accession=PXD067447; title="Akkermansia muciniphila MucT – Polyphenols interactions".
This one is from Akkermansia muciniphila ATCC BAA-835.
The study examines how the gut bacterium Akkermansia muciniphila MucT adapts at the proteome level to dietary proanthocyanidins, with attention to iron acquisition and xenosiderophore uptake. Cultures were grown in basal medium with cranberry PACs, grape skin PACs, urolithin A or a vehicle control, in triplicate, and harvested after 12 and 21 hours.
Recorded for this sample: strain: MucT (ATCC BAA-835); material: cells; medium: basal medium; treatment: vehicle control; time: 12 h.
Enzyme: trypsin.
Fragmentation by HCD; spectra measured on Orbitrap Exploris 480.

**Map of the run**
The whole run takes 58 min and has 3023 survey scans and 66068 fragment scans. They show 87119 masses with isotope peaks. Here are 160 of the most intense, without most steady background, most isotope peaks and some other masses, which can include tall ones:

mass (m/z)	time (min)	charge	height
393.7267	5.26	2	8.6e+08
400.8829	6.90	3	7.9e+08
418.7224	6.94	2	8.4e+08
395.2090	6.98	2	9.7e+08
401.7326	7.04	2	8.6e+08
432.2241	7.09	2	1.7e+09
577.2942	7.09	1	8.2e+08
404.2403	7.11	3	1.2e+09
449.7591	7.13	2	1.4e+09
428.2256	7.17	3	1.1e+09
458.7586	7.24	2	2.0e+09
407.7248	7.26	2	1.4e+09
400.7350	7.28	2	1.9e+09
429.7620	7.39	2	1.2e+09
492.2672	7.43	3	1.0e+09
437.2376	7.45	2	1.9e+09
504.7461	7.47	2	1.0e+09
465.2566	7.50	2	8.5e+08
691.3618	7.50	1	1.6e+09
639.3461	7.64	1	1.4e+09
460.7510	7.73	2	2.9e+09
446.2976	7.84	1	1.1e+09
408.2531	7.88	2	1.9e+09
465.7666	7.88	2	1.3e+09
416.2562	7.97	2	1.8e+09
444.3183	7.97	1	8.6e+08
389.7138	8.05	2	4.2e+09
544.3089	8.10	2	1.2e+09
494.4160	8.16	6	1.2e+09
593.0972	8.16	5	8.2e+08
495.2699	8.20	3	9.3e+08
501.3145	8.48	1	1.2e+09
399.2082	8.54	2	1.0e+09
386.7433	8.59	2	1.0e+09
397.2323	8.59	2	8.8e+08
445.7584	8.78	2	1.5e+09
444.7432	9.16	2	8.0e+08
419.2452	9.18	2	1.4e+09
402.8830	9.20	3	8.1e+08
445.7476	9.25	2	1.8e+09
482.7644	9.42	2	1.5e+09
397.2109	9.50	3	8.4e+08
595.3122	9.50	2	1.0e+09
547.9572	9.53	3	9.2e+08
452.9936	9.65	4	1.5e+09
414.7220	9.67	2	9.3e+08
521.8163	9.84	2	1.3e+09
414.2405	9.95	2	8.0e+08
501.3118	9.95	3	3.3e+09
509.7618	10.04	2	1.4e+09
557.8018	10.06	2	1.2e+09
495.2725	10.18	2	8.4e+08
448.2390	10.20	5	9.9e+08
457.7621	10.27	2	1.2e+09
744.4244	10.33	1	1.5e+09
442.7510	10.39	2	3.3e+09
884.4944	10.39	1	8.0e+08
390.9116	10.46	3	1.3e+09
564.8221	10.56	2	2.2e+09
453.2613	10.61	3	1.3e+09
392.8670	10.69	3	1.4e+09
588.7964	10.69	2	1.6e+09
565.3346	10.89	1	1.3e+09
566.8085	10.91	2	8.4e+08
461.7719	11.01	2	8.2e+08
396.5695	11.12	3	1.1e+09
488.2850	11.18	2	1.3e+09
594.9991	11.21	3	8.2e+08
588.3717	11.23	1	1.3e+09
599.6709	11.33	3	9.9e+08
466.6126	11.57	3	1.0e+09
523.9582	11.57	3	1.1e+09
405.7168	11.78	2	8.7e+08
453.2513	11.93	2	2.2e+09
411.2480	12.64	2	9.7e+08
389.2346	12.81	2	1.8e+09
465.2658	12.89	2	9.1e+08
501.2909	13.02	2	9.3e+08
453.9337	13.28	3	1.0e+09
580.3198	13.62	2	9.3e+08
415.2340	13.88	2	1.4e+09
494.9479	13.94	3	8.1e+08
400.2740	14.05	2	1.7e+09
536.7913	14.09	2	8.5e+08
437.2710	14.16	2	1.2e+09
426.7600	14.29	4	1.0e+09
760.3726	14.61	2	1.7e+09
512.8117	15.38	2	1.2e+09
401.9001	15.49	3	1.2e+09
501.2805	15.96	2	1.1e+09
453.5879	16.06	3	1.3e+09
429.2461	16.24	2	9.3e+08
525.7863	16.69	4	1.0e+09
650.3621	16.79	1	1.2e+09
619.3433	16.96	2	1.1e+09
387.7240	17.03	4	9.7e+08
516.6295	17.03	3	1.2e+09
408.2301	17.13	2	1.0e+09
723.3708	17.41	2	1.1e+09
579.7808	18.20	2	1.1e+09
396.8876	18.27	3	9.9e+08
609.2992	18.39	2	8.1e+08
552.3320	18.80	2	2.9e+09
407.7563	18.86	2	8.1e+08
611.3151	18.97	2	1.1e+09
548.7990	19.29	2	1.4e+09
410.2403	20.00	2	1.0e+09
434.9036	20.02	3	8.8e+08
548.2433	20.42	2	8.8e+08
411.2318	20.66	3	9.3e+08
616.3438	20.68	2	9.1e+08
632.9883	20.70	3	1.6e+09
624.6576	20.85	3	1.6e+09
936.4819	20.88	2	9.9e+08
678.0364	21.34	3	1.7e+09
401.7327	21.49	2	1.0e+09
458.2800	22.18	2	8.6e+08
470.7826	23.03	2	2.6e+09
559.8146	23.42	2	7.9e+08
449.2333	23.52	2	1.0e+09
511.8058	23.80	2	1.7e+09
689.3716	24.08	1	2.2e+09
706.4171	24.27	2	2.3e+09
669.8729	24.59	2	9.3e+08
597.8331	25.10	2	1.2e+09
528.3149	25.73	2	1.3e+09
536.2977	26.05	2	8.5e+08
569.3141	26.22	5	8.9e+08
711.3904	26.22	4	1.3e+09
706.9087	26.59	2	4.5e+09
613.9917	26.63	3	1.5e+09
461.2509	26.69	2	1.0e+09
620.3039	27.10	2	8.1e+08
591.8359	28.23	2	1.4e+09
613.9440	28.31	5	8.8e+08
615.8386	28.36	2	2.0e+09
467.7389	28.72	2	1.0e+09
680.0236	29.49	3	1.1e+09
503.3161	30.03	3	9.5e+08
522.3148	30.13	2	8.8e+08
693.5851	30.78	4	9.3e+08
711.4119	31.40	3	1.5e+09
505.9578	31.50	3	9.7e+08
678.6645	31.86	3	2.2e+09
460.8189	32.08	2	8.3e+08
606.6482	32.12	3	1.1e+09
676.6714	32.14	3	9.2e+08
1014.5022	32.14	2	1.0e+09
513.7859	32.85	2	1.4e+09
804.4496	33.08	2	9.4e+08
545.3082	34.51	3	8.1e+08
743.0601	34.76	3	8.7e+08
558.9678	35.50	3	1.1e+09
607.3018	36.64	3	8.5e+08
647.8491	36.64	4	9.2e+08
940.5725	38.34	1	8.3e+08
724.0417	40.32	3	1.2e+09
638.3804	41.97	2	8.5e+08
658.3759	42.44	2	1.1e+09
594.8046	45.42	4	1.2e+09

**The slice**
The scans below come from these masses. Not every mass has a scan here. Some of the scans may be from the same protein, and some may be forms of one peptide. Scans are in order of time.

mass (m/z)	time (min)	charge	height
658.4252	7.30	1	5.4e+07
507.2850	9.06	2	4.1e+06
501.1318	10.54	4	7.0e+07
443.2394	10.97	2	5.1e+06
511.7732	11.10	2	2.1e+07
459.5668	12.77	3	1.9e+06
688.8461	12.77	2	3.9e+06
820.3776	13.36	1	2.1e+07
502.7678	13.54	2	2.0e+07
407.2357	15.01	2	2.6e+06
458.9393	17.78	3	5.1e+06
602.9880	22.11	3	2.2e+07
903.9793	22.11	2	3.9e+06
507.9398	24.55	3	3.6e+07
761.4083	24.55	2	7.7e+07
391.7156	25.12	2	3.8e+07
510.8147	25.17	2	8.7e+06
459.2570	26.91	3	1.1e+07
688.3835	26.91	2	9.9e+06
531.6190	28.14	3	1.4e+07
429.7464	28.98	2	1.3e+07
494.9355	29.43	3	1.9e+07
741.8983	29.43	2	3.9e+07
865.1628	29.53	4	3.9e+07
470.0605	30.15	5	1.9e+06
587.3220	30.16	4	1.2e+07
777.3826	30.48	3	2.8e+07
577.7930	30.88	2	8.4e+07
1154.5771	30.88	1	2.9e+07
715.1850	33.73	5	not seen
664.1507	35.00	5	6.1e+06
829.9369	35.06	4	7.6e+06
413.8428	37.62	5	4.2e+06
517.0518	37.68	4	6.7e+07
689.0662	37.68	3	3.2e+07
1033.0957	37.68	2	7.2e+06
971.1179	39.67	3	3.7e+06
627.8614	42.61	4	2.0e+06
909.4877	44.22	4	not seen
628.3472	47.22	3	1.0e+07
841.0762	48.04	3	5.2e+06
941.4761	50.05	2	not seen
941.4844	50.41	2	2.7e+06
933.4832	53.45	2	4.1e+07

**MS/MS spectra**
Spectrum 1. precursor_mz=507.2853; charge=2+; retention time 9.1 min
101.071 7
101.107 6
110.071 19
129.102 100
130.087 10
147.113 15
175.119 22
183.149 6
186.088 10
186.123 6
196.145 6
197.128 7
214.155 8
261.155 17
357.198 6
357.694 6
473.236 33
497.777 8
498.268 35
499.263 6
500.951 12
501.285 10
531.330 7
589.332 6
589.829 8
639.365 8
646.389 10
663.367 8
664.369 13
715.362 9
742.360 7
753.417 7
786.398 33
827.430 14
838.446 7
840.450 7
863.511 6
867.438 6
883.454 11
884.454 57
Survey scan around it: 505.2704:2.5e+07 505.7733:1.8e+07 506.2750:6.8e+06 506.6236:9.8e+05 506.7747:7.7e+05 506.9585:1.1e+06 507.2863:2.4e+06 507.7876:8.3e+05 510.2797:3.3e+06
What each peak is:
129.102	y1-H2O
473.236	y4
786.398	y7
261.155	y2
147.113	y1
130.087	y1-NH3
715.362	y6
753.417	b7
101.107	a1
Call: KVALEPDNK
Confidence: very strong

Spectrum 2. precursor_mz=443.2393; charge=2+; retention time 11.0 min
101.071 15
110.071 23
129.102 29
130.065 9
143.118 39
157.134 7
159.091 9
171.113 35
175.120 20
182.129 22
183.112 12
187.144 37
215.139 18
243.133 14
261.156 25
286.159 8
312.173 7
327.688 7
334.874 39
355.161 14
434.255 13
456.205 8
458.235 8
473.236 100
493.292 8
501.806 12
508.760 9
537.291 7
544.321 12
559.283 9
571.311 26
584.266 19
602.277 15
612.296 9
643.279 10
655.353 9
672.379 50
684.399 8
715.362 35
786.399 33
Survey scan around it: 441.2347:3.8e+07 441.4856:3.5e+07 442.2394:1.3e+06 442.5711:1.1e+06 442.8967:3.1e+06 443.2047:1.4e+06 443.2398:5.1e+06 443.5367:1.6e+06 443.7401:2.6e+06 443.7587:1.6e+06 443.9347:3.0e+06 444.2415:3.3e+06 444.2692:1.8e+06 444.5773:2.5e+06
Relative to scan 1, the neutral mass is about 128.09 Da lighter. The peaks in common include scan 1's y2, y4, y6 and y7.
What each peak is:
473.236	y4
143.118	a2
171.113	b2
715.362	y6
786.399	y7
129.102	y1-H2O
261.156	y2
584.266	y5-H2O
602.277	y5
456.205	y4-NH3
Call: VALEPDNK
Confidence: very strong

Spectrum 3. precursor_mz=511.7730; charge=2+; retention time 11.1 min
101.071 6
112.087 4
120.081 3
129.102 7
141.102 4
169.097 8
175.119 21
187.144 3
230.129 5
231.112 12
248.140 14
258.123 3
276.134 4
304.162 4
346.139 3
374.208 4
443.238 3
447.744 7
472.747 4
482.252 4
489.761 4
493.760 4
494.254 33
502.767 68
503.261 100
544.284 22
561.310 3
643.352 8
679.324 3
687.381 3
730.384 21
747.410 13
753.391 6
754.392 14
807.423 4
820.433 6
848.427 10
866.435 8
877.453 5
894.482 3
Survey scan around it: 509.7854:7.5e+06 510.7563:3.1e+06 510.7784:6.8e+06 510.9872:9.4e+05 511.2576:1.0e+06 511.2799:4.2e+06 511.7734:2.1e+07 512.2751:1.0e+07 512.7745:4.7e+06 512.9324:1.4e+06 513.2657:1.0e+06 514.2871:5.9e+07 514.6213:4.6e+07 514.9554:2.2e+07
What each peak is:
503.261	parent-NH3^2
502.767	parent-H2O^2
544.284	y4-NH3
730.384	y6-NH3
175.119	y1
248.140	a2
747.410	y6
848.427	b7
643.352	y5-NH3
447.744	y7^2
820.433	a7
101.071	a1
877.453	y7-NH3
276.134	b2
112.087	immonium R-NH3
304.162	y2
374.208	y6^2
443.238	y3-NH3
561.310	y4
120.081	immonium F
894.482	y7
258.123	b2-H2O
346.139	b3-NH3
Call: QFSVTRER
Confidence: very strong

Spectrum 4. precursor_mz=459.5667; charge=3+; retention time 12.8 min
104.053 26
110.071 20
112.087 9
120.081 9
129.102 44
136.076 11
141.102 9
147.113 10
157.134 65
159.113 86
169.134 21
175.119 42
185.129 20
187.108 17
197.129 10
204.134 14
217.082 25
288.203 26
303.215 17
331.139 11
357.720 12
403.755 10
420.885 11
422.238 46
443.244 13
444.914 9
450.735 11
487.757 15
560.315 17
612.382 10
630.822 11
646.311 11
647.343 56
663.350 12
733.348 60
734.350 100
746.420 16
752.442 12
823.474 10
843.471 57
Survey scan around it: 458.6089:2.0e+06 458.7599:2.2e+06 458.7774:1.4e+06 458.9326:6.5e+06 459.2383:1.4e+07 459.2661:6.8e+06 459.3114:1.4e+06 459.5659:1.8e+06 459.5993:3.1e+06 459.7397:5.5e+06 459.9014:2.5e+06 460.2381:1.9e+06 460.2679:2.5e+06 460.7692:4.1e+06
What each peak is:
159.113	a2
843.471	y8
647.343	y6
422.238	y8^2
175.119	y1
104.053	immonium M
187.108	b2
560.315	y5
303.215	y2
746.420	y7
487.757	y9^2
112.087	immonium R-NH3
Call: SVTDMPVSGEAKR
Confidence: very strong

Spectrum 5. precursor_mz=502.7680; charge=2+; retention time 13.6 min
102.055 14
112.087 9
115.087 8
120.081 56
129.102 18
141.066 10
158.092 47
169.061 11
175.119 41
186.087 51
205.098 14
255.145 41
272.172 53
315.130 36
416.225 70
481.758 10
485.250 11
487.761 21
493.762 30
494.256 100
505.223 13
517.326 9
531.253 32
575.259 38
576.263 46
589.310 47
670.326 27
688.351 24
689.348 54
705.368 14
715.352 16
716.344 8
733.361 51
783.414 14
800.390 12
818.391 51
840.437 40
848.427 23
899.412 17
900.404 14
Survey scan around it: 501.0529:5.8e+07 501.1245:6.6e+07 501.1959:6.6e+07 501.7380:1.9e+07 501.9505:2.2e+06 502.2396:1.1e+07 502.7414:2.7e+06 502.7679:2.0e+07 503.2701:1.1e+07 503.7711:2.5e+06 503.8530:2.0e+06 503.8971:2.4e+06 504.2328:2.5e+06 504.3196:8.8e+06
What each peak is:
494.256	parent-NH3^2
416.225	y4
120.081	immonium F
272.172	y2
733.361	b7
158.092	y1-NH3
589.310	b5
255.145	y2-NH3
175.119	y1
840.437	y8-NH3
531.253	y5
493.762	parent-H2O^2
670.326	y6-NH3
715.352	b7-H2O
705.368	a7
783.414	y7-NH3
205.098	b2
112.087	immonium R-NH3
716.344	b7-NH3
Call: FGLRDGSPR
Confidence: very strong

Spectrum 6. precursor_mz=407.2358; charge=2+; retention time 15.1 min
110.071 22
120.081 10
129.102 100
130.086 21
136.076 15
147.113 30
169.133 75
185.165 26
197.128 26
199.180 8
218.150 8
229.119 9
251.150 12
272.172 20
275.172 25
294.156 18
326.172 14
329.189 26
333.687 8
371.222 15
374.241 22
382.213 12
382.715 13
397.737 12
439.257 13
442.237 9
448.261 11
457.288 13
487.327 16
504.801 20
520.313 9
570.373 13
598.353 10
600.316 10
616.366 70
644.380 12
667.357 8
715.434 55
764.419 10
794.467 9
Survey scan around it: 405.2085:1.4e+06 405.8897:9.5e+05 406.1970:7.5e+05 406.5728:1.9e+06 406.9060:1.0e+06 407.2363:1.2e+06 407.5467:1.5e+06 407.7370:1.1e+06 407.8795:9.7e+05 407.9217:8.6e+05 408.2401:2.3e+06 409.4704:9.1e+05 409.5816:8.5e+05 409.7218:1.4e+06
What each peak is:
129.102	a2
147.113	y1
329.189	y5^2
110.071	immonium H
130.086	y1-NH3
294.156	b3
136.076	immonium Y
520.313	y4
667.357	b6
Call: GVHLPYK
Confidence: strong

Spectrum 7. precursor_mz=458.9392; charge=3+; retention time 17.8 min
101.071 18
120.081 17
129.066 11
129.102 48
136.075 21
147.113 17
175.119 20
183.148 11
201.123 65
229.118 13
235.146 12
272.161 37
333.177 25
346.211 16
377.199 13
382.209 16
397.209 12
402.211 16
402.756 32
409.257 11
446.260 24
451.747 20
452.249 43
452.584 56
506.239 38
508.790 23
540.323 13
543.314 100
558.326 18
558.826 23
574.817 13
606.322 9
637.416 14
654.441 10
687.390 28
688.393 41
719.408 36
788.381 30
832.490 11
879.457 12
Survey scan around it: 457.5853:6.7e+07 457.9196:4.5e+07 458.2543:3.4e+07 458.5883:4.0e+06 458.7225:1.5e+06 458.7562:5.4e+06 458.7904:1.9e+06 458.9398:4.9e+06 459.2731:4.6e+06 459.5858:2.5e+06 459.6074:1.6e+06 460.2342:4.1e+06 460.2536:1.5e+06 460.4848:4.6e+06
What each peak is:
543.314	y5
129.102	y1-H2O
272.161	y5^2
719.408	b6
333.177	y3
446.260	y4
136.075	immonium Y
147.113	y1
397.209	int(PLGE)
832.490	b7
Call: LKKDYALPLGEK
Confidence: strong

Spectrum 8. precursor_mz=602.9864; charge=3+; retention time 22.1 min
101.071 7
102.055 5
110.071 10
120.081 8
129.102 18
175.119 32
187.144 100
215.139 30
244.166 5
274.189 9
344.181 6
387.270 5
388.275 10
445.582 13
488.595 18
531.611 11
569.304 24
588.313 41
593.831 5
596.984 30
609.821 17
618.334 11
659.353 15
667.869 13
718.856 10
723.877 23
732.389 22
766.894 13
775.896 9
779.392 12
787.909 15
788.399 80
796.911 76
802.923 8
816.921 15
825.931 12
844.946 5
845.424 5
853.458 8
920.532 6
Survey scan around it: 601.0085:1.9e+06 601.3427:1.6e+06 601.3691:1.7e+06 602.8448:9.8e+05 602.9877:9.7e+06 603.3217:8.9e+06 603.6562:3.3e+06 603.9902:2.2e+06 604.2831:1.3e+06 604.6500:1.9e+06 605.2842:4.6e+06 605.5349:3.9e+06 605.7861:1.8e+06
What each peak is:
187.144	a2
788.399	y13-NH3^2
796.911	y13^2
175.119	y1
215.139	b2
596.984	parent-H2O^3
569.304	y14^3
723.877	y12-NH3^2
732.389	y12^2
488.595	y12^3
609.821	y10-NH3^2
659.353	y11-NH3^2
816.921	b14^2
787.909	y13-H2O^2
667.869	y11^2
531.611	y13^3
618.334	y10^2
120.081	immonium F
853.458	y14^2
101.071	immonium Q
344.181	b3
844.946	y14-NH3^2
102.055	immonium E
Call: TLEEVGRQFSVTRER
Confidence: strong

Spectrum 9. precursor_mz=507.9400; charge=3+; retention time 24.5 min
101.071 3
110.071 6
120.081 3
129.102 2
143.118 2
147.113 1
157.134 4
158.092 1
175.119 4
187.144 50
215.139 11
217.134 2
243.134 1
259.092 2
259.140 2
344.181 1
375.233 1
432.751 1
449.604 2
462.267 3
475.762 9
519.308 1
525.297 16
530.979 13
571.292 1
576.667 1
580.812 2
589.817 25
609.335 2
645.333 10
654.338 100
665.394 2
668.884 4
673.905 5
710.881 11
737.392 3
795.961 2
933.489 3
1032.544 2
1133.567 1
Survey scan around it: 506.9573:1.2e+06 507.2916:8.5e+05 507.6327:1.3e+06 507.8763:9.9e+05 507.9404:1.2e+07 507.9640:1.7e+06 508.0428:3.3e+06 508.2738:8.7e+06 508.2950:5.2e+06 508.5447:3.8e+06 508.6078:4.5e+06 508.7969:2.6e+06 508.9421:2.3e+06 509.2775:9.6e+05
Against scan 8, the neutral mass is about 285.14 Da lighter. The peaks in common include scan 8's b2, b3 and y1. Shifted by that mass, divided by the ion's charge: that scan's y10^2 to 475.762 (y8^2 here), y11^2 to 525.297 (y9^2 here), y12^2 to 589.817 (y10^2 here), y13^2 to 654.338 (y11^2 here), y14^2 to 710.881 (y12^2 here).
What each peak is:
654.338	y11^2
187.144	a2
589.817	y10^2
525.297	y9^2
710.881	y12^2
215.139	b2
645.333	y11-H2O^2
475.762	y8^2
175.119	y1
101.071	immonium Q
933.489	y8-NH3
462.267	y4
120.081	immonium F
737.392	y6
259.092	int(EE)
580.812	y10-H2O^2
609.335	y5
259.140	y2-NH3
344.181	b3
243.134	int(LE)
375.233	y3
158.092	y1-NH3
Call: TLEEVGRQFSVTR
Confidence: very strong

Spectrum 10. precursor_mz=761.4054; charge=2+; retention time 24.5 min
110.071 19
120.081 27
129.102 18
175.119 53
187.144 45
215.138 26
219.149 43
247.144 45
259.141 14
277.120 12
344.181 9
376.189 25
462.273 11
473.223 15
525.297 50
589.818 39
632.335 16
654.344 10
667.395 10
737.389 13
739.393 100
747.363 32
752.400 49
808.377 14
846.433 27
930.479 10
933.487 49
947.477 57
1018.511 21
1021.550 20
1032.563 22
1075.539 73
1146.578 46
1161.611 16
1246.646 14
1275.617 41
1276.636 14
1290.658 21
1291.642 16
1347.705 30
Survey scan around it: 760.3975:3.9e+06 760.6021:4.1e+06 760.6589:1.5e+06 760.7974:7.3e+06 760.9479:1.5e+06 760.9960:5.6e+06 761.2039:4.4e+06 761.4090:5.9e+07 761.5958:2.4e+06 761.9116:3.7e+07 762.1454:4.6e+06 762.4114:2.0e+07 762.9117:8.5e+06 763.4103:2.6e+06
The same neutral mass as scan 9, in a different charge state and at about the same time. Shared peaks include scan 9's b2, b3, y1, y4, y6, y9^2, y10^2 and y11^2.
What each peak is:
175.119	y1
525.297	y9^2
933.487	y8-NH3
752.400	parent-H2O^2
187.144	a2
589.818	y10^2
1347.705	b12
120.081	immonium F
215.138	b2
1032.563	y9-NH3
1290.658	y11-NH3
1161.611	y10-NH3
473.223	b4
1246.646	b11
259.141	y2-NH3
737.389	y6
462.273	y4
654.344	y11^2
344.181	b3
Call: TLEEVGRQFSVTR
Confidence: very strong
Probably co-isolated: VFEAGATVDENTLR (2+), giving b2 247.144, b3 376.189, y5 632.335, y6 747.363, y7 846.433, y8 947.477, y9 1018.511, y10 1075.539, y11 1146.578, y12 1275.617

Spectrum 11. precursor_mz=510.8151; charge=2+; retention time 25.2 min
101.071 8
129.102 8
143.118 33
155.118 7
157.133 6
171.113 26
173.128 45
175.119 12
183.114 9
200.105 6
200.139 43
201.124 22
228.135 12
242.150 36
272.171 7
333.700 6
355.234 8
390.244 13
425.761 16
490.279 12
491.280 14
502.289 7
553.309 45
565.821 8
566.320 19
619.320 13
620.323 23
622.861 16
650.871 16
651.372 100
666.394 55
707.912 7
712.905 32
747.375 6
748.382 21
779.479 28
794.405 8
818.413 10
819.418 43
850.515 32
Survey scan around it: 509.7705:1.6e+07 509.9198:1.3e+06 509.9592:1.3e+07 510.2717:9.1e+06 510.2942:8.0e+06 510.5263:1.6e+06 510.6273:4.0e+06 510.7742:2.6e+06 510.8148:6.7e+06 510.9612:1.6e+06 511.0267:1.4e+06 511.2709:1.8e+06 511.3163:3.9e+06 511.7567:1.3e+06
What each peak is:
666.394	y5
553.309	y4
242.150	b3
143.118	a2
850.515	y7
779.479	y6
171.113	b2
425.761	y7^2
390.244	y6^2
175.119	y1
355.234	b4
333.700	y5^2
Call: GLALLSKYR
Confidence: very strong
Probably co-isolated: SLAQEFAPR (2+), giving b2 201.124, y2 272.171, y4 490.279, y5 619.320, y6 747.375, y7 818.413

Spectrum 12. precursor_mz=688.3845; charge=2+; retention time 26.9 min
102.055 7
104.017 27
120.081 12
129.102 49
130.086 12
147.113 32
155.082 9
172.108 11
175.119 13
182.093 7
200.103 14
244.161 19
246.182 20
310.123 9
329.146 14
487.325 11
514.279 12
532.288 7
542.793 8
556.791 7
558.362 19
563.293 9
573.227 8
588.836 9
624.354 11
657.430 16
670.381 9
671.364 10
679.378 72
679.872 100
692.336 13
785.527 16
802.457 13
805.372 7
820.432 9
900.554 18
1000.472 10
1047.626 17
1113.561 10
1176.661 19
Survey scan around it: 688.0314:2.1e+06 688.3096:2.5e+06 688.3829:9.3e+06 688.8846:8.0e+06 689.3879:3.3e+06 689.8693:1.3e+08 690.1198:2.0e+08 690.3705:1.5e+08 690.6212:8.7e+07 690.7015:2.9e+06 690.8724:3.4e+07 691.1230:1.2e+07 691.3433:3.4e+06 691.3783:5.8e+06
What each peak is:
679.872	parent-NH3^2
679.378	parent-H2O^2
129.102	y1-H2O
147.113	y1
246.182	y2
1176.661	y11
558.362	y6
900.554	y9
1047.626	y10
657.430	y7
785.527	y8
329.146	b3
200.103	b2
120.081	immonium F
130.086	y1-NH3
624.354	y12^2
172.108	a2
487.325	y5
1000.472	b10-NH3
1113.561	b11-NH3
588.836	y11^2
573.227	b5-H2O
102.055	immonium E
182.093	b2-H2O
556.791	b11-H2O^2
Call: QAEFDKVAGALVK
Confidence: very strong

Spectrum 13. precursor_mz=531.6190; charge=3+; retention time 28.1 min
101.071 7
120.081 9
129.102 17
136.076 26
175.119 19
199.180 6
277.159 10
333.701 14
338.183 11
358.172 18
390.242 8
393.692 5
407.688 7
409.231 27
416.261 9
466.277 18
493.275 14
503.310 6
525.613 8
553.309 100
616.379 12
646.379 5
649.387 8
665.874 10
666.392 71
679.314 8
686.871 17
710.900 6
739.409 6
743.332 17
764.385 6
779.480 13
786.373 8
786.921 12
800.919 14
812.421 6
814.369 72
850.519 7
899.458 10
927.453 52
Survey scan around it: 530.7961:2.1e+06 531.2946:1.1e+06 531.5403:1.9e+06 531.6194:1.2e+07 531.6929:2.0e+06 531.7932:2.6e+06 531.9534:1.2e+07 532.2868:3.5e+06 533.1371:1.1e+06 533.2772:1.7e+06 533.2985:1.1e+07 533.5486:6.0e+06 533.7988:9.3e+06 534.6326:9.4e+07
Compared with scan 11, this peptide measures about 572.22 Da heavier. Recurring here: scan 11's y1, y4, y5, y5^2, y6, y6^2 and y7. Moved by the same mass: scan 11's b2 to 743.332 (b7 here), b3 to 814.369 (b8 here), b4 to 927.453 (b9 here).
What each peak is:
553.309	y4
814.369	b8
666.392	y5
927.453	b9
136.076	immonium Y
175.119	y1
466.277	y3
743.332	b7
333.701	y5^2
493.275	y13^3
779.480	y6
338.183	y2
899.458	a9
277.159	y4^2
390.242	y6^2
786.373	a8
525.613	parent-H2O^3
850.519	y7
407.688	b8^2
710.900	y12^2
739.409	y13^2
646.379	y11^2
Call: DGEDRGLALLSKYR
Confidence: very strong

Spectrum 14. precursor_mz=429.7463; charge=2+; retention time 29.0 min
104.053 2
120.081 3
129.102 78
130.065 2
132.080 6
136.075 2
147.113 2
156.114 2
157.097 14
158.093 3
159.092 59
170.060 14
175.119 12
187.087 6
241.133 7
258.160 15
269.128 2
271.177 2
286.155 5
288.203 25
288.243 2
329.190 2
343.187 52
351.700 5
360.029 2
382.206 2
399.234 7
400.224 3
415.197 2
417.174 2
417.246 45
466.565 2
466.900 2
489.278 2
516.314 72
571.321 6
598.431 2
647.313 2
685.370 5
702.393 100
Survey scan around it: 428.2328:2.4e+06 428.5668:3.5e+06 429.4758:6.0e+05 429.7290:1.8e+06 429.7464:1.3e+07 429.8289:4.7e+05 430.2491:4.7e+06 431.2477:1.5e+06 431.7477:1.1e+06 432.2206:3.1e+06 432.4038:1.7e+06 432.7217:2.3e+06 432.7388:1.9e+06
What each peak is:
702.393	y5
129.102	a2
516.314	y4
159.092	immonium W
343.187	y5-NH3^2
417.246	y3
288.203	y2
258.160	int(VW-CO)
157.097	b2
175.119	y1
399.234	y3-H2O
351.700	y5^2
685.370	y5-NH3
286.155	int(VW)
400.224	y3-NH3
158.093	y1-NH3
271.177	y2-NH3
415.197	int(WVE)
Call: GVWVELR
Confidence: very strong

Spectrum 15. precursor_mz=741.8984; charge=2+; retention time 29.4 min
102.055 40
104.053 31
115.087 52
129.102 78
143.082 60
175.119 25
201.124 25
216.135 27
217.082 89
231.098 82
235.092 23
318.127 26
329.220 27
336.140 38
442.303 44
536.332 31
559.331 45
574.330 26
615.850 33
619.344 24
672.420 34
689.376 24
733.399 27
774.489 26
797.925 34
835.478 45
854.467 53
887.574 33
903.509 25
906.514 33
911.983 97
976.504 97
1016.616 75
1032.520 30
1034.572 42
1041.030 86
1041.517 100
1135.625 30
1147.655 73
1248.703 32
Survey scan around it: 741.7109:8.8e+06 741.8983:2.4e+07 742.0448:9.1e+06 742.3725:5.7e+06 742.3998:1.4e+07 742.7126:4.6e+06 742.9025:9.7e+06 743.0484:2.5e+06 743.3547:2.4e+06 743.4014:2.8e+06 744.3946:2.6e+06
What each peak is:
217.082	y2-H2O
1016.616	b9
1147.655	b10
442.303	b4
102.055	immonium E
336.140	y3
615.850	b11-H2O^2
887.574	b8
1248.703	b11
104.053	immonium M
329.220	b3
318.127	y3-H2O
774.489	b7
574.330	b10^2
201.124	b2
689.376	b12^2
235.092	y2
Call: ISKIKGFLEMTES
Confidence: very strong
Probably co-isolated: AAEEDIERFQQAYLQQKR (3+), giving b2 143.082, y1 175.119, y4 559.331, y5 672.420, y6 835.478, y7 906.514, y8 1034.572

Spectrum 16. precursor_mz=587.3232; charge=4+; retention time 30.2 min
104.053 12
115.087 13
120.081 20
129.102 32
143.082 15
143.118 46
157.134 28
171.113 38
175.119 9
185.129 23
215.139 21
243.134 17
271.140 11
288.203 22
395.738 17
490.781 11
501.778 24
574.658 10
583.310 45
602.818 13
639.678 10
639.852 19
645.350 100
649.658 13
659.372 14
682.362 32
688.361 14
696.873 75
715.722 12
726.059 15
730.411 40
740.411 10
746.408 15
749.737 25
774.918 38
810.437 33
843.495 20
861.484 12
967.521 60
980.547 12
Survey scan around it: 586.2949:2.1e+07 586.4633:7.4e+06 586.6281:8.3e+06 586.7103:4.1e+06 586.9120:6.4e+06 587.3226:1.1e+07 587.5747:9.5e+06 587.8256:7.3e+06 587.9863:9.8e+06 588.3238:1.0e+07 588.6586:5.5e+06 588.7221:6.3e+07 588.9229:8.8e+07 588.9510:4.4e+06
What each peak is:
645.350	y16^3
967.521	y16^2
143.118	a2
730.411	y6
171.113	b2
157.134	int(AL-CO)
749.737	y19^3
185.129	int(AL)
288.203	y2
215.139	int(LE-CO)
843.495	y7
243.134	int(LE)
726.059	y18^3
659.372	y5
688.361	y17^3
861.484	y14^2
980.547	y8
490.781	y8^2
740.411	y12^2
574.658	y14^3
175.119	y1
Call: VALEPDNKELKEHLAELELR
Confidence: very strong

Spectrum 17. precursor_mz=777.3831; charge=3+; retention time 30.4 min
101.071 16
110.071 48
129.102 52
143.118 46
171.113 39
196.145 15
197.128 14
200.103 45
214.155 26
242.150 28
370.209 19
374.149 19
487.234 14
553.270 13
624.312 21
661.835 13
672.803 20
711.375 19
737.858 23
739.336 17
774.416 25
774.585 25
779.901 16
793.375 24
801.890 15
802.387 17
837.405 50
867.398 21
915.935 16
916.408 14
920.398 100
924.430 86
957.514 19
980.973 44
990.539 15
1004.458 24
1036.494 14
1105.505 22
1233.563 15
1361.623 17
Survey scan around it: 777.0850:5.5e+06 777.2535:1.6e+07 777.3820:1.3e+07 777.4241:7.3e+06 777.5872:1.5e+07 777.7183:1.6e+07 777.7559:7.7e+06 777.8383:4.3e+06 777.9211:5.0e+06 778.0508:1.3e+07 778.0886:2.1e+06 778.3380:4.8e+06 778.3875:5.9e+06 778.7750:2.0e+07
What each peak is:
924.430	y16^2
837.405	y15^2
110.071	immonium H
143.118	a2
200.103	int(AQ)
980.973	y17^2
171.113	b2
242.150	b3
214.155	a3
1004.458	y9
793.375	y14-NH3^2
737.858	y13^2
1105.505	y10
867.398	y8
624.312	y6
672.803	y12-NH3^2
370.209	b4
374.149	int(C[Propionamide]AQ)
739.336	y7
1361.623	y12
802.387	y14^2+i
101.071	immonium Q
801.890	y14^2
1233.563	y11
1036.494	y18-NH3^2
487.234	int(AQLC[Propionamide])
553.270	y5
Call: GLAQLC[Propionamide]AQIQQTHQDASGSFR
Confidence: moderate

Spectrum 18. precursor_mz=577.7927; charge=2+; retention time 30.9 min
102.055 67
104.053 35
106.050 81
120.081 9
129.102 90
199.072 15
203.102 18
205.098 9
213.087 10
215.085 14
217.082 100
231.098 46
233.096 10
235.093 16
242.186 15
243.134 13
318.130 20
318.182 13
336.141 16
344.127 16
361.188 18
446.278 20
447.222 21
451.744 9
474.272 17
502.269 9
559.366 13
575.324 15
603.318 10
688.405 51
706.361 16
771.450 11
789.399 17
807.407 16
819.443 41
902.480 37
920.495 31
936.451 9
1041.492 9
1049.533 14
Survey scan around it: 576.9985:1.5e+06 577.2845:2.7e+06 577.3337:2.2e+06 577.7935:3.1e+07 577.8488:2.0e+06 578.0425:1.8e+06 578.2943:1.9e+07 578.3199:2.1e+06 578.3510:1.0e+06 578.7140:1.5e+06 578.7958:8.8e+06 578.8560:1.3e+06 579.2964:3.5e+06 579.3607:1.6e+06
Compared with scan 15, the neutral mass is about 328.21 Da lighter. Shared peaks include scan 15's y2 and y3. Moved by the same mass: that scan's b7 to 446.278 (b4 here), b8 to 559.366 (b5 here), b9 to 688.405 (b6 here), b10 to 819.443 (b7 here), b11 to 920.495 (b8 here).
What each peak is:
217.082	y2-H2O
106.050	y1
102.055	immonium E
688.405	b6
231.098	int(TE)
819.443	b7
902.480	b8-H2O
104.053	immonium M
920.495	b8
447.222	int(GFLE)
446.278	b4
318.130	y3-H2O
203.102	int(TE-CO)
235.093	y2
336.141	y3
242.186	b2
215.085	int(MT-H2O)
1049.533	b9
559.366	b5
243.134	int(LE)
318.182	int(GFL)
213.087	int(TE-H2O)
233.096	int(MT)
120.081	immonium F
205.098	int(GF)
1041.492	y9
451.744	b8-H2O^2
Call: IKGFLEMTES
Confidence: very strong

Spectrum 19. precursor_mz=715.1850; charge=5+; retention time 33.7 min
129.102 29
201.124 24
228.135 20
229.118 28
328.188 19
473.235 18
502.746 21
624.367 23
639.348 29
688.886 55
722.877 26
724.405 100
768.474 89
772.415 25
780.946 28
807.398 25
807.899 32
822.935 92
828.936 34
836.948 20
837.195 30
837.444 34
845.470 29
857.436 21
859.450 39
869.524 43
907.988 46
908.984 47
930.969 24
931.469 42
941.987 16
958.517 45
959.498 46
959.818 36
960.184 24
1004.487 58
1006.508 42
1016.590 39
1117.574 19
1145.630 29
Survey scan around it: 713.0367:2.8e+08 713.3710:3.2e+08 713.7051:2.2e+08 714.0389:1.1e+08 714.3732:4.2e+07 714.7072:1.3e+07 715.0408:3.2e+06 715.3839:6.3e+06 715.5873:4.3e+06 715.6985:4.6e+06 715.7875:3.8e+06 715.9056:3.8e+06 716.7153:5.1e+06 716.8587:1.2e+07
What each peak is:
724.405	y12^2
688.886	y11^2
959.498	y24^3
958.517	y16^2
1006.508	b17^2
828.936	b14^2
837.444	y14-NH3^2+i
845.470	y14^2
639.348	y16^3
780.946	y13^2
624.367	y10^2
836.948	y14-NH3^2
228.135	b2
941.987	b16^2
Call: VQKQLVQEYGREPTPEEIAEEIHLPVERVR
Confidence: strong

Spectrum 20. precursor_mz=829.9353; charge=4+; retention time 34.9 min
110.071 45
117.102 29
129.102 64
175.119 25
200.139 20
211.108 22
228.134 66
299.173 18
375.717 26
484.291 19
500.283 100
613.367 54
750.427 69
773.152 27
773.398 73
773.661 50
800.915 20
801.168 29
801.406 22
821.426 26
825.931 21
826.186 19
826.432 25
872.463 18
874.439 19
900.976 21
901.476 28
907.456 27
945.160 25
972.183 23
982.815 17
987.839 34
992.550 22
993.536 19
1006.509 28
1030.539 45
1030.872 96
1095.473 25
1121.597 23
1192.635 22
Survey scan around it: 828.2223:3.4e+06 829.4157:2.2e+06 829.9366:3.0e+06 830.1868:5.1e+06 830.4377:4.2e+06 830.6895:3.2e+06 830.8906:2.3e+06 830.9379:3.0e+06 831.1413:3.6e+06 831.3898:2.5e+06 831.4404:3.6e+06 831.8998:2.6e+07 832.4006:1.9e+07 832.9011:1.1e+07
Against scan 19, the neutral mass is about 255.18 Da lighter. The peaks in common include that scan's b2 and b17^2. Shifted by that mass, divided by the ion's charge: scan 19's y24^3 to 874.439 (y22^3 here).
What each peak is:
500.283	y4
1030.872	y26^3+i
773.398	y13-H2O^2
750.427	y6
228.134	b2
613.367	y5
1030.539	y26^3
110.071	immonium H
987.839	y25^3
1006.509	b17^2
907.456	y23^3
773.152	y26^4
375.717	y6^2
945.160	y24^3
175.119	y1
1121.597	y9
992.550	y8
211.108	b2-NH3
1192.635	y10
200.139	a2
874.439	y22^3
484.291	b4
Call: VQKQLVQEYGREPTPEEIAEEIHLPVER
Confidence: very strong

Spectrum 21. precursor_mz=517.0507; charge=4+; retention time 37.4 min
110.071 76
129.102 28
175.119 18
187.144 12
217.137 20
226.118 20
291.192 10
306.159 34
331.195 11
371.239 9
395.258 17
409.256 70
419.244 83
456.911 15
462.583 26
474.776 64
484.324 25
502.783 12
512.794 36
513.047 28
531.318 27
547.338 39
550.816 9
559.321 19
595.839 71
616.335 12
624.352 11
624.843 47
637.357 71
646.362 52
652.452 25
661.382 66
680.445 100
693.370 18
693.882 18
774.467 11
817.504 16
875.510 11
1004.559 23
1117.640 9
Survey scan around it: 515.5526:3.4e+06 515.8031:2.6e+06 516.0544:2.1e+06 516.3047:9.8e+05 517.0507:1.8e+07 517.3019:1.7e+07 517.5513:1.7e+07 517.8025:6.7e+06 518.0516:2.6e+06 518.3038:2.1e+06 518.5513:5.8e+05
What each peak is:
680.445	b6
419.244	y3
110.071	immonium H
637.357	b11-H2O^2
595.839	b10^2
409.256	b7^2
661.382	y5
474.776	b8^2
646.362	b11^2
624.843	y10^2
547.338	y4
512.794	parent-NH3^4
306.159	y2
513.047	parent-NH3^4+i
531.318	b9^2
462.583	y11^3
652.452	a6
484.324	b4
1004.559	y8
559.321	y9^2
175.119	y1
693.370	y11^2
817.504	b7
616.335	y10-NH3^2
187.144	a2
502.783	y8^2
331.195	y5^2
875.510	y7
774.467	y6
291.192	b5^2
371.239	b3
1117.640	y9
550.816	y9-NH3^2
Call: TIRIPVHMIETINKLMR
Confidence: very strong

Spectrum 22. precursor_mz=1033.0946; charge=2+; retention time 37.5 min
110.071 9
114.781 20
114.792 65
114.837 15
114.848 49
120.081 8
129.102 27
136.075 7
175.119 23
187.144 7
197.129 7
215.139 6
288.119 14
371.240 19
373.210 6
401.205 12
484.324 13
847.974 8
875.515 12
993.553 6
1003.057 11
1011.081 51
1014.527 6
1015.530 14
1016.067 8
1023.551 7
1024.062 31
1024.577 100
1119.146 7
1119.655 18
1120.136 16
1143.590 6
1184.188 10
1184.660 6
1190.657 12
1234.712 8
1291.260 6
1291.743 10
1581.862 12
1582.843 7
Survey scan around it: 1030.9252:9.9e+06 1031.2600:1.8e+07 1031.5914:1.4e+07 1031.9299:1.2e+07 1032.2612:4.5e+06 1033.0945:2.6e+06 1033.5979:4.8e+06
The same neutral mass as scan 21, in a different charge state and at about the same time. Shared peaks include that scan's b3, b4, y1 and y7.
What each peak is:
1024.577	parent-NH3^2
175.119	y1
371.240	b3
484.324	b4
1581.862	y13
875.515	y7
110.071	immonium H
847.974	y14^2
187.144	a2
197.129	b2-H2O
215.139	b2
Call: TIRIPVHMIETINKLMR
Confidence: strong

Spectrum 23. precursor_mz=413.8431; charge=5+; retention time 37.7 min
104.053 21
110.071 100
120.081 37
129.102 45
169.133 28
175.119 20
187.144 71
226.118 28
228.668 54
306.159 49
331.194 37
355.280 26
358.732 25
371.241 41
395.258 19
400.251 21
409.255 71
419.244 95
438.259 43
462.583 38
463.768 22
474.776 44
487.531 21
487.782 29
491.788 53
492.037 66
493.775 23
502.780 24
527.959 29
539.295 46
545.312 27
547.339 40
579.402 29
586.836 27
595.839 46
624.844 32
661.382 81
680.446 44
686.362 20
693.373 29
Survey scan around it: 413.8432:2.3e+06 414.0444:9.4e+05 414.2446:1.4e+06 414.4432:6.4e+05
The same neutral mass as scan 21, in a different charge state and at about the same time. Recurring here: scan 21's y3, y4, y5, y5^2, y8^2, y10^2, y11^2 and y11^3.
What each peak is:
110.071	immonium H
419.244	y3
661.382	y5
187.144	a2
409.255	b7^2
306.159	y2
595.839	b10^2
474.776	b8^2
680.446	b6
438.259	y7^2
371.241	b3
547.339	y4
462.583	y11^3
331.194	y5^2
624.844	y10^2
693.373	y11^2
527.959	y13^3
586.836	b10-H2O^2
502.780	y8^2
493.775	y8-H2O^2
104.053	immonium M
400.251	b7-H2O^2
175.119	y1
Call: TIRIPVHMIETINKLMR
Confidence: very strong

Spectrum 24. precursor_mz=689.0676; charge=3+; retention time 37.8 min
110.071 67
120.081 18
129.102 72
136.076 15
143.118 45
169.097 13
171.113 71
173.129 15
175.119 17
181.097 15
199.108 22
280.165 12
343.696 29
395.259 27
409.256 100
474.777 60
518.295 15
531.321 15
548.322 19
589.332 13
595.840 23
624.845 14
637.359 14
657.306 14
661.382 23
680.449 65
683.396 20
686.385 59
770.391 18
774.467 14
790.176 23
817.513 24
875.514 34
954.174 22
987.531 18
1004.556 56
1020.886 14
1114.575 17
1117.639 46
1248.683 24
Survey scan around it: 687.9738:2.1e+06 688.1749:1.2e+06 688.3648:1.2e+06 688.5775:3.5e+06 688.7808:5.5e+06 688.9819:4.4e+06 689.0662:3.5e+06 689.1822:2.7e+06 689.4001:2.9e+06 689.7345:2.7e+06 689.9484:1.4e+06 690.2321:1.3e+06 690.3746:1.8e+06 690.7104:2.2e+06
The same neutral mass as scan 23, in a different charge state and at about the same time. The peaks in common include that scan's b6, b7^2, b8^2, b10^2, y1, y5 and y10^2.
What each peak is:
409.256	b7^2
110.071	immonium H
680.449	b6
474.777	b8^2
1004.556	y8
1117.639	y9
875.514	y7
817.513	b7
1248.683	y10
661.382	y5
595.840	b10^2
683.396	parent-NH3^3
987.531	y8-NH3
175.119	y1
531.321	b9^2
624.845	y10^2
774.467	y6
637.359	b11-H2O^2
Call: TIRIPVHMIETINKLMR
Confidence: very strong

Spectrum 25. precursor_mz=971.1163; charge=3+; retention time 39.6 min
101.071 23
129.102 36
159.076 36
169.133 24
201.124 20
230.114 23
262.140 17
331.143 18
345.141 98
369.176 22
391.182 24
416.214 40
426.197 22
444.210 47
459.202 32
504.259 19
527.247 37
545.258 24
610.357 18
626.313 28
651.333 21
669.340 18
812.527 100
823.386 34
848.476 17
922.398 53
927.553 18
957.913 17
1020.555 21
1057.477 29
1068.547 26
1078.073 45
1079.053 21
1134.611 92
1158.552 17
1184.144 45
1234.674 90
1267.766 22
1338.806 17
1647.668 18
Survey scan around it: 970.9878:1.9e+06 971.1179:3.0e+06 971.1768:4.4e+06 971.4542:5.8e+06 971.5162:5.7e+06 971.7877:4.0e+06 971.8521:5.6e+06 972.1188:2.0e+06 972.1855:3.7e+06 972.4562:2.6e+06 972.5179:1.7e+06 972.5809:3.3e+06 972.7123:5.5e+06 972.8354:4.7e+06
What each peak is:
922.398	y17^2
129.102	y1-H2O
823.386	y7
459.202	b4
1057.477	y9
1068.547	b10
391.182	y3
101.071	immonium Q
369.176	int(PVGD)
651.333	y5
504.259	y4
1647.668	y15
610.357	int(PISLQA)
331.143	b3
669.340	b6
262.140	y2
957.913	y18^2
Call: MAQQPISLQAPVGDSDDTSFGDFIEDK
Confidence: very strong
Probably co-isolated: TGADVTVLDNMVYGHAGALVDPEVKLVK (3+), giving b2 159.076, b3 230.114, b4 345.141, b5 444.210, b6 545.258, y7 812.527, y8 927.553, y12 1267.766, y13 1338.806

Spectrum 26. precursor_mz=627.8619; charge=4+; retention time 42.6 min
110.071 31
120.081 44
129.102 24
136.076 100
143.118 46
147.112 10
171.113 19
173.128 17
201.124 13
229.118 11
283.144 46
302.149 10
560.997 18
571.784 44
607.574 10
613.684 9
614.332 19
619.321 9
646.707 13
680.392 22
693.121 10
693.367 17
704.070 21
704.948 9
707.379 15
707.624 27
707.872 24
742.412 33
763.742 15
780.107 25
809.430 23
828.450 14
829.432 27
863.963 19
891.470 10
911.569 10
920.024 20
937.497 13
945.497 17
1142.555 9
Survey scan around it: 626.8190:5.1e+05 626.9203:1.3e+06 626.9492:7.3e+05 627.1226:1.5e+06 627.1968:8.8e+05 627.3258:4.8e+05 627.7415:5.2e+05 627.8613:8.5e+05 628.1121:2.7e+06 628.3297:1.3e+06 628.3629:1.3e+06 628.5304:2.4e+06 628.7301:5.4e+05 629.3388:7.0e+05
What each peak is:
143.118	a2
120.081	immonium F
742.412	y20^3
110.071	immonium H
780.107	y21^3
129.102	y1-H2O
680.392	y18^3
704.070	y19^3
920.024	y16^2
171.113	b2
646.707	y17^3
147.112	y1
613.684	y16^3
704.948	y12^2
Call: GILDATVSMPDGRLFRLVGIHLK
Confidence: strong

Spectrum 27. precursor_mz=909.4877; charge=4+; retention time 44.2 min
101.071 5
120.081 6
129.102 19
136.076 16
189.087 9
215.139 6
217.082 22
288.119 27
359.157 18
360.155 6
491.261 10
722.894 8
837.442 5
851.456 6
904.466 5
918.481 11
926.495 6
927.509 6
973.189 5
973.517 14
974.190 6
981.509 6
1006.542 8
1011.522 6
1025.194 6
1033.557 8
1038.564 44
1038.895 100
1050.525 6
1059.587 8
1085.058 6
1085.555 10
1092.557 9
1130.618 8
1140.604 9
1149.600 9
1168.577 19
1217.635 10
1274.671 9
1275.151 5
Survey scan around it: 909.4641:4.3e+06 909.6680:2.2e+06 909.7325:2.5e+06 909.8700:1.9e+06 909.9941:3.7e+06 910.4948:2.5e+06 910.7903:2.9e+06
What each peak is: nothing assigned
Call: no confident match

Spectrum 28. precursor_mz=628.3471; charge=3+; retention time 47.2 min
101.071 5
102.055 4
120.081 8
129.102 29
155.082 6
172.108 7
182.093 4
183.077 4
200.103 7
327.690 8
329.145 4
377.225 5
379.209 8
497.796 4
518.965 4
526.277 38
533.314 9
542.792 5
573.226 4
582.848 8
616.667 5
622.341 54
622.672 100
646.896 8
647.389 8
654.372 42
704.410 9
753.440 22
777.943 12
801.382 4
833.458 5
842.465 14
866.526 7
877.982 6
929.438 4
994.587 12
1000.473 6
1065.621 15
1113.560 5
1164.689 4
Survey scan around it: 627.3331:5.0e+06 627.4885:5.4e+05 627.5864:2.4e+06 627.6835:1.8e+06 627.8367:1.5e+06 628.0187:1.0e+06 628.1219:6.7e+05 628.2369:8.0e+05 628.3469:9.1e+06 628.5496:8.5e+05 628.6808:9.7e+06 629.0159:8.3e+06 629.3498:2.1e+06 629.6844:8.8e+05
Against scan 12, this peptide measures about 507.27 Da heavier. The peaks in common include that scan's b2 and b3. Moved by the same mass: that scan's y1 to 654.372 (y5 here), y2 to 753.440 (y6 here), y5 to 994.587 (y9 here), y6 to 1065.621 (y10 here), y7 to 1164.689 (y11 here).
What each peak is:
622.672	parent-NH3^3
622.341	parent-H2O^3
654.372	y5
526.277	y4
753.440	y6
1065.621	y10
842.465	y15^2
994.587	y9
777.943	y14^2
533.314	y10^2
704.410	y13^2
327.690	y5^2
582.848	y11^2
646.896	y12^2
379.209	y3
120.081	immonium F
866.526	y7
172.108	a2
200.103	b2
1000.473	b10-NH3
877.982	y16^2
377.225	y6^2
101.071	a1
1113.560	b11-NH3
833.458	y15-H2O^2
182.093	b2-H2O
573.226	b5-H2O
1164.689	y11
329.145	b3
929.438	b9-NH3
801.382	b7-NH3
518.965	y14^3
183.077	b2-NH3
102.055	immonium E
497.796	y9^2
Call: QAEFDKVAGALVKFFGR
Confidence: very strong

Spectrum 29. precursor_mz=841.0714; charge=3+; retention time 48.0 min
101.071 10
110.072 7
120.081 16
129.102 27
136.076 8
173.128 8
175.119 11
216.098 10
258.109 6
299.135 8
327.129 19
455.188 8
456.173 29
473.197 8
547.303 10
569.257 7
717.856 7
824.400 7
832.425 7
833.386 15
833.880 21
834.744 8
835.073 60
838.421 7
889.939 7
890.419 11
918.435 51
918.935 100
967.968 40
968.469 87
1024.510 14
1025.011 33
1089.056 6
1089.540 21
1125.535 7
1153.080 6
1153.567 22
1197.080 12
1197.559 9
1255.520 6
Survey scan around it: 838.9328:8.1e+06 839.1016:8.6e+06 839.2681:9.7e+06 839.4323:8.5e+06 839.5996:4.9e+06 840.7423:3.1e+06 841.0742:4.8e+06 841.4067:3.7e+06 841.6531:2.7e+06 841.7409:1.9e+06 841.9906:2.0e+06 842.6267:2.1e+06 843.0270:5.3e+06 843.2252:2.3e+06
What each peak is:
918.935	y17^2
968.469	y18^2
835.073	parent-H2O^3
1025.011	y19^2
456.173	b5-NH3
1153.567	y22^2
833.880	y15^2
1089.540	y20^2
327.129	b4-NH3
1197.080	y23^2
890.419	y16^2
175.119	y1
216.098	b2
101.071	a1
455.188	b5-H2O
473.197	b5
717.856	y13^2
569.257	b6-NH3
258.109	int(GAE)
Call: QSGAEIVGLCEMGGEAAVRDLQ[Deamidated]MR
Confidence: very weak

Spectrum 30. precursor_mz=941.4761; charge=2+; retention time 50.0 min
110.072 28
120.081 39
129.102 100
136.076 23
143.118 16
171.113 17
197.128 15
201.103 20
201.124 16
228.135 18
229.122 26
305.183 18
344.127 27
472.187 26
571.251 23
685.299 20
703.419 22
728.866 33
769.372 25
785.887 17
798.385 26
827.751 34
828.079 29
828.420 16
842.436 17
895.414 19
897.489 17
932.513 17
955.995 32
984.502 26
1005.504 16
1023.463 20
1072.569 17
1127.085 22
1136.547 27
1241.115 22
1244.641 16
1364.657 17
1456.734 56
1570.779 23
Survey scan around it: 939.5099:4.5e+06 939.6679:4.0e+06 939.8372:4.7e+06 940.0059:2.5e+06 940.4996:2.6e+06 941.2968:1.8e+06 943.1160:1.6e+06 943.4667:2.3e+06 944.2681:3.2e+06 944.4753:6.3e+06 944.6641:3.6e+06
What each peak is:
129.102	y1-H2O
120.081	immonium F
1136.547	y10
1023.463	y9
1364.657	y12
171.113	b2
143.118	a2
Call: GLSFLDLIQEGNMGLM[Oxidation]K
Confidence: weak
Other contenders: GLSFLDLIQEGNM[Oxidation]GLMK (weak)
The doubt is over which residue is modified.
Probably co-isolated: LDIPMDQVNLLNPDFLSKFTSETGK (3+), giving y3 305.183, y7 769.372, y9 984.502, y13 1456.734, y14 1570.779

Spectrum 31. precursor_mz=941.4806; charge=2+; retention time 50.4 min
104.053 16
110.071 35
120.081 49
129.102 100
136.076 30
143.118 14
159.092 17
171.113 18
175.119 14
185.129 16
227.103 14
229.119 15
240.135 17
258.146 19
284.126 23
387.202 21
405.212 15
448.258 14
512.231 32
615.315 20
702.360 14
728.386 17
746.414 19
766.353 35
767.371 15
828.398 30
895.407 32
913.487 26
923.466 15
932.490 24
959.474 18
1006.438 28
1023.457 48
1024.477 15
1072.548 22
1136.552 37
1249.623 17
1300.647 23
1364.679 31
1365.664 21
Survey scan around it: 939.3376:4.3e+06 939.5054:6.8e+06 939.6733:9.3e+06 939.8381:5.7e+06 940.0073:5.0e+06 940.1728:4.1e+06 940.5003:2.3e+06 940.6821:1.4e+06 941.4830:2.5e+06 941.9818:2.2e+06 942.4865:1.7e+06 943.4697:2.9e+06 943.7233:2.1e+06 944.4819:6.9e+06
What each peak is:
129.102	y1-H2O
120.081	immonium F
1023.457	y9
1136.552	y10
766.353	y7
512.231	y9^2
895.407	y8
1364.679	y12
1006.438	y9-NH3
1300.647	y12-CH4SO
1072.548	y10-CH4SO
387.202	b4-H2O
615.315	b6-H2O
746.414	b7
258.146	b3
171.113	b2
728.386	b7-H2O
1249.623	y11
240.135	b3-H2O
104.053	immonium M
229.119	int(LD)
405.212	b4
702.360	y7-CH4SO
143.118	a2
448.258	y4
Call: GLSFLDLIQEGNM[Oxidation]GLMK
Confidence: strong

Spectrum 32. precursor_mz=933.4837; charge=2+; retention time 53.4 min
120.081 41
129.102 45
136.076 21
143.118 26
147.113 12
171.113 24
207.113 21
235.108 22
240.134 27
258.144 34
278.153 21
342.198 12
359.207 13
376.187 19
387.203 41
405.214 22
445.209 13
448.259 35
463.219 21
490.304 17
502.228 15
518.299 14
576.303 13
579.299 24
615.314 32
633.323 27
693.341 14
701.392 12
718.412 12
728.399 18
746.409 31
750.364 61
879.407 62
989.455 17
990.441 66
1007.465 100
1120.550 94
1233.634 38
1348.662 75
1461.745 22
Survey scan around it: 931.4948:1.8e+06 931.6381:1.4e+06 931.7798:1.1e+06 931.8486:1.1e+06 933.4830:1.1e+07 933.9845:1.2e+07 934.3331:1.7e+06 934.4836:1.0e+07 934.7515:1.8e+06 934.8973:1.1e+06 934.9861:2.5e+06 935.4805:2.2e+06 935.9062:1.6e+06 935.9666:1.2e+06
Against scan 31, this peptide measures about 15.99 Da lighter. The peaks in common include that scan's b2, b3, b4, b7 and y4. Shifted by that mass: scan 31's y7 to 750.364, y8 to 879.407, y9 to 1007.465, y10 to 1120.550, y11 to 1233.634.
What each peak is:
1007.465	y9
1120.550	y10
1348.662	y12
990.441	y9-NH3
879.407	y8
750.364	y7
129.102	y1-H2O
120.081	immonium F
387.203	b4-H2O
1233.634	y11
448.259	y4
258.144	b3
615.314	b6-H2O
746.409	b7
240.134	b3-H2O
633.323	b6
143.118	a2
579.299	y5
171.113	b2
405.214	b4
1461.745	y13
235.108	int(SF)
463.219	int(SFLD)
278.153	y2
207.113	int(SF-CO)
376.187	int(FLD)
728.399	b7-H2O
989.455	y9-H2O
490.304	a5
518.299	b5
693.341	y6
147.113	y1
718.412	a7
Call: GLSFLDLIQEGNMGLMK
Confidence: very strong

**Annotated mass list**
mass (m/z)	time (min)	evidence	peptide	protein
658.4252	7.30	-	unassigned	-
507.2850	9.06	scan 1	KVALEPDNK	sigA
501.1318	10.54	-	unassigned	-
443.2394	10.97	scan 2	VALEPDNK	sigA
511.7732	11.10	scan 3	QFSVTRER	sigA
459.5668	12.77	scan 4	SVTDMPVSGEAKR	Endonuclease/exonuclease/phosphatase (B2ULF2)
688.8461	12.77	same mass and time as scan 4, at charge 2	SVTDMPVSGEAKR	Endonuclease/exonuclease/phosphatase (B2ULF2)
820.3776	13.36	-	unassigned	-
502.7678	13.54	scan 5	FGLRDGSPR	sigA
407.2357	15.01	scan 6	GVHLPYK	Endonuclease/exonuclease/phosphatase (B2ULF2)
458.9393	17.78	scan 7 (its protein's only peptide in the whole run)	LKKDYALPLGEK	UBA/THIF-type NAD/FAD binding protein (B2ULC9) (rests on one peptide)
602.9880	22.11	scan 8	TLEEVGRQFSVTRER	sigA
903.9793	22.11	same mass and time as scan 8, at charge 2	TLEEVGRQFSVTRER	sigA
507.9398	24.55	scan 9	TLEEVGRQFSVTR	sigA
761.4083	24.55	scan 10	TLEEVGRQFSVTR	sigA
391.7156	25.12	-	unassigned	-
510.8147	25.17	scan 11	GLALLSKYR	Endonuclease/exonuclease/phosphatase (B2ULF2)
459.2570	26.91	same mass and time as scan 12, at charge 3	QAEFDKVAGALVK	sigA
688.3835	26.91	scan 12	QAEFDKVAGALVK	sigA
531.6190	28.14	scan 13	DGEDRGLALLSKYR	Endonuclease/exonuclease/phosphatase (B2ULF2)
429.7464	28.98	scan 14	GVWVELR	Endonuclease/exonuclease/phosphatase (B2ULF2)
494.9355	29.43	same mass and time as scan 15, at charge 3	ISKIKGFLEMTES	sigA
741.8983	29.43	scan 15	ISKIKGFLEMTES	sigA
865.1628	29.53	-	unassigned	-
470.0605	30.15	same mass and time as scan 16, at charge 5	VALEPDNKELKEHLAELELR	sigA
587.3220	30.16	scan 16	VALEPDNKELKEHLAELELR	sigA
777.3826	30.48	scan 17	GLAQLC[Propionamide]AQIQQTHQDASGSFR (uncertain)	sigA, if the peptide is right
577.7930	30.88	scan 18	IKGFLEMTES	sigA
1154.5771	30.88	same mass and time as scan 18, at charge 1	IKGFLEMTES	sigA
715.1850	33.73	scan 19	VQKQLVQEYGREPTPEEIAEEIHLPVERVR	sigA
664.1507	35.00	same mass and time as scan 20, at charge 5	VQKQLVQEYGREPTPEEIAEEIHLPVER	sigA
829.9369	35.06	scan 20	VQKQLVQEYGREPTPEEIAEEIHLPVER	sigA
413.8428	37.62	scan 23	TIRIPVHMIETINKLMR	sigA
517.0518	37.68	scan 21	TIRIPVHMIETINKLMR	sigA
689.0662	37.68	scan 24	TIRIPVHMIETINKLMR	sigA
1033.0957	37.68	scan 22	TIRIPVHMIETINKLMR	sigA
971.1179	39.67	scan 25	MAQQPISLQAPVGDSDDTSFGDFIEDK	sigA
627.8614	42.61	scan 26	GILDATVSMPDGRLFRLVGIHLK	Endonuclease/exonuclease/phosphatase (B2ULF2)
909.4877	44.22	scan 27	unassigned	-
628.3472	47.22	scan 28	QAEFDKVAGALVKFFGR	sigA
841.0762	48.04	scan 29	QSGAEIVGLCEMGGEAAVRDLQ[Deamidated]MR (only a guess)	Endonuclease/exonuclease/phosphatase (B2ULF2), if the peptide is right
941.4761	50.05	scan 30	GLSFLDLIQEGNMGLM[Oxidation]K (site uncertain)	sigA
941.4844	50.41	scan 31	GLSFLDLIQEGNM[Oxidation]GLMK	sigA
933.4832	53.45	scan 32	GLSFLDLIQEGNMGLMK	sigA

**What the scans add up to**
- Scans 1, 2, 3, 5, 8, 9, 10, 12, 15, 16, 18, 19, 20, 21, 22, 23, 24, 25, 28, 30, 31 and 32: 16 peptides of RNA polymerase sigma factor SigA (sigA, B2UM02). These scans cover residues 358-374, 402-422, 470-486, 521-567, 572-598, 635-658 and 676-688 of its 688 residues. Scan 17 may belong here too.
- Scans 4, 6, 11, 13, 14 and 26: 6 peptides of Endonuclease/exonuclease/phosphatase (Amuc_1518, B2ULF2). These scans cover residues 133-139, 145-158, 164-176, 183-205 and 330-336 of its 336 residues. Scan 29 may belong here too.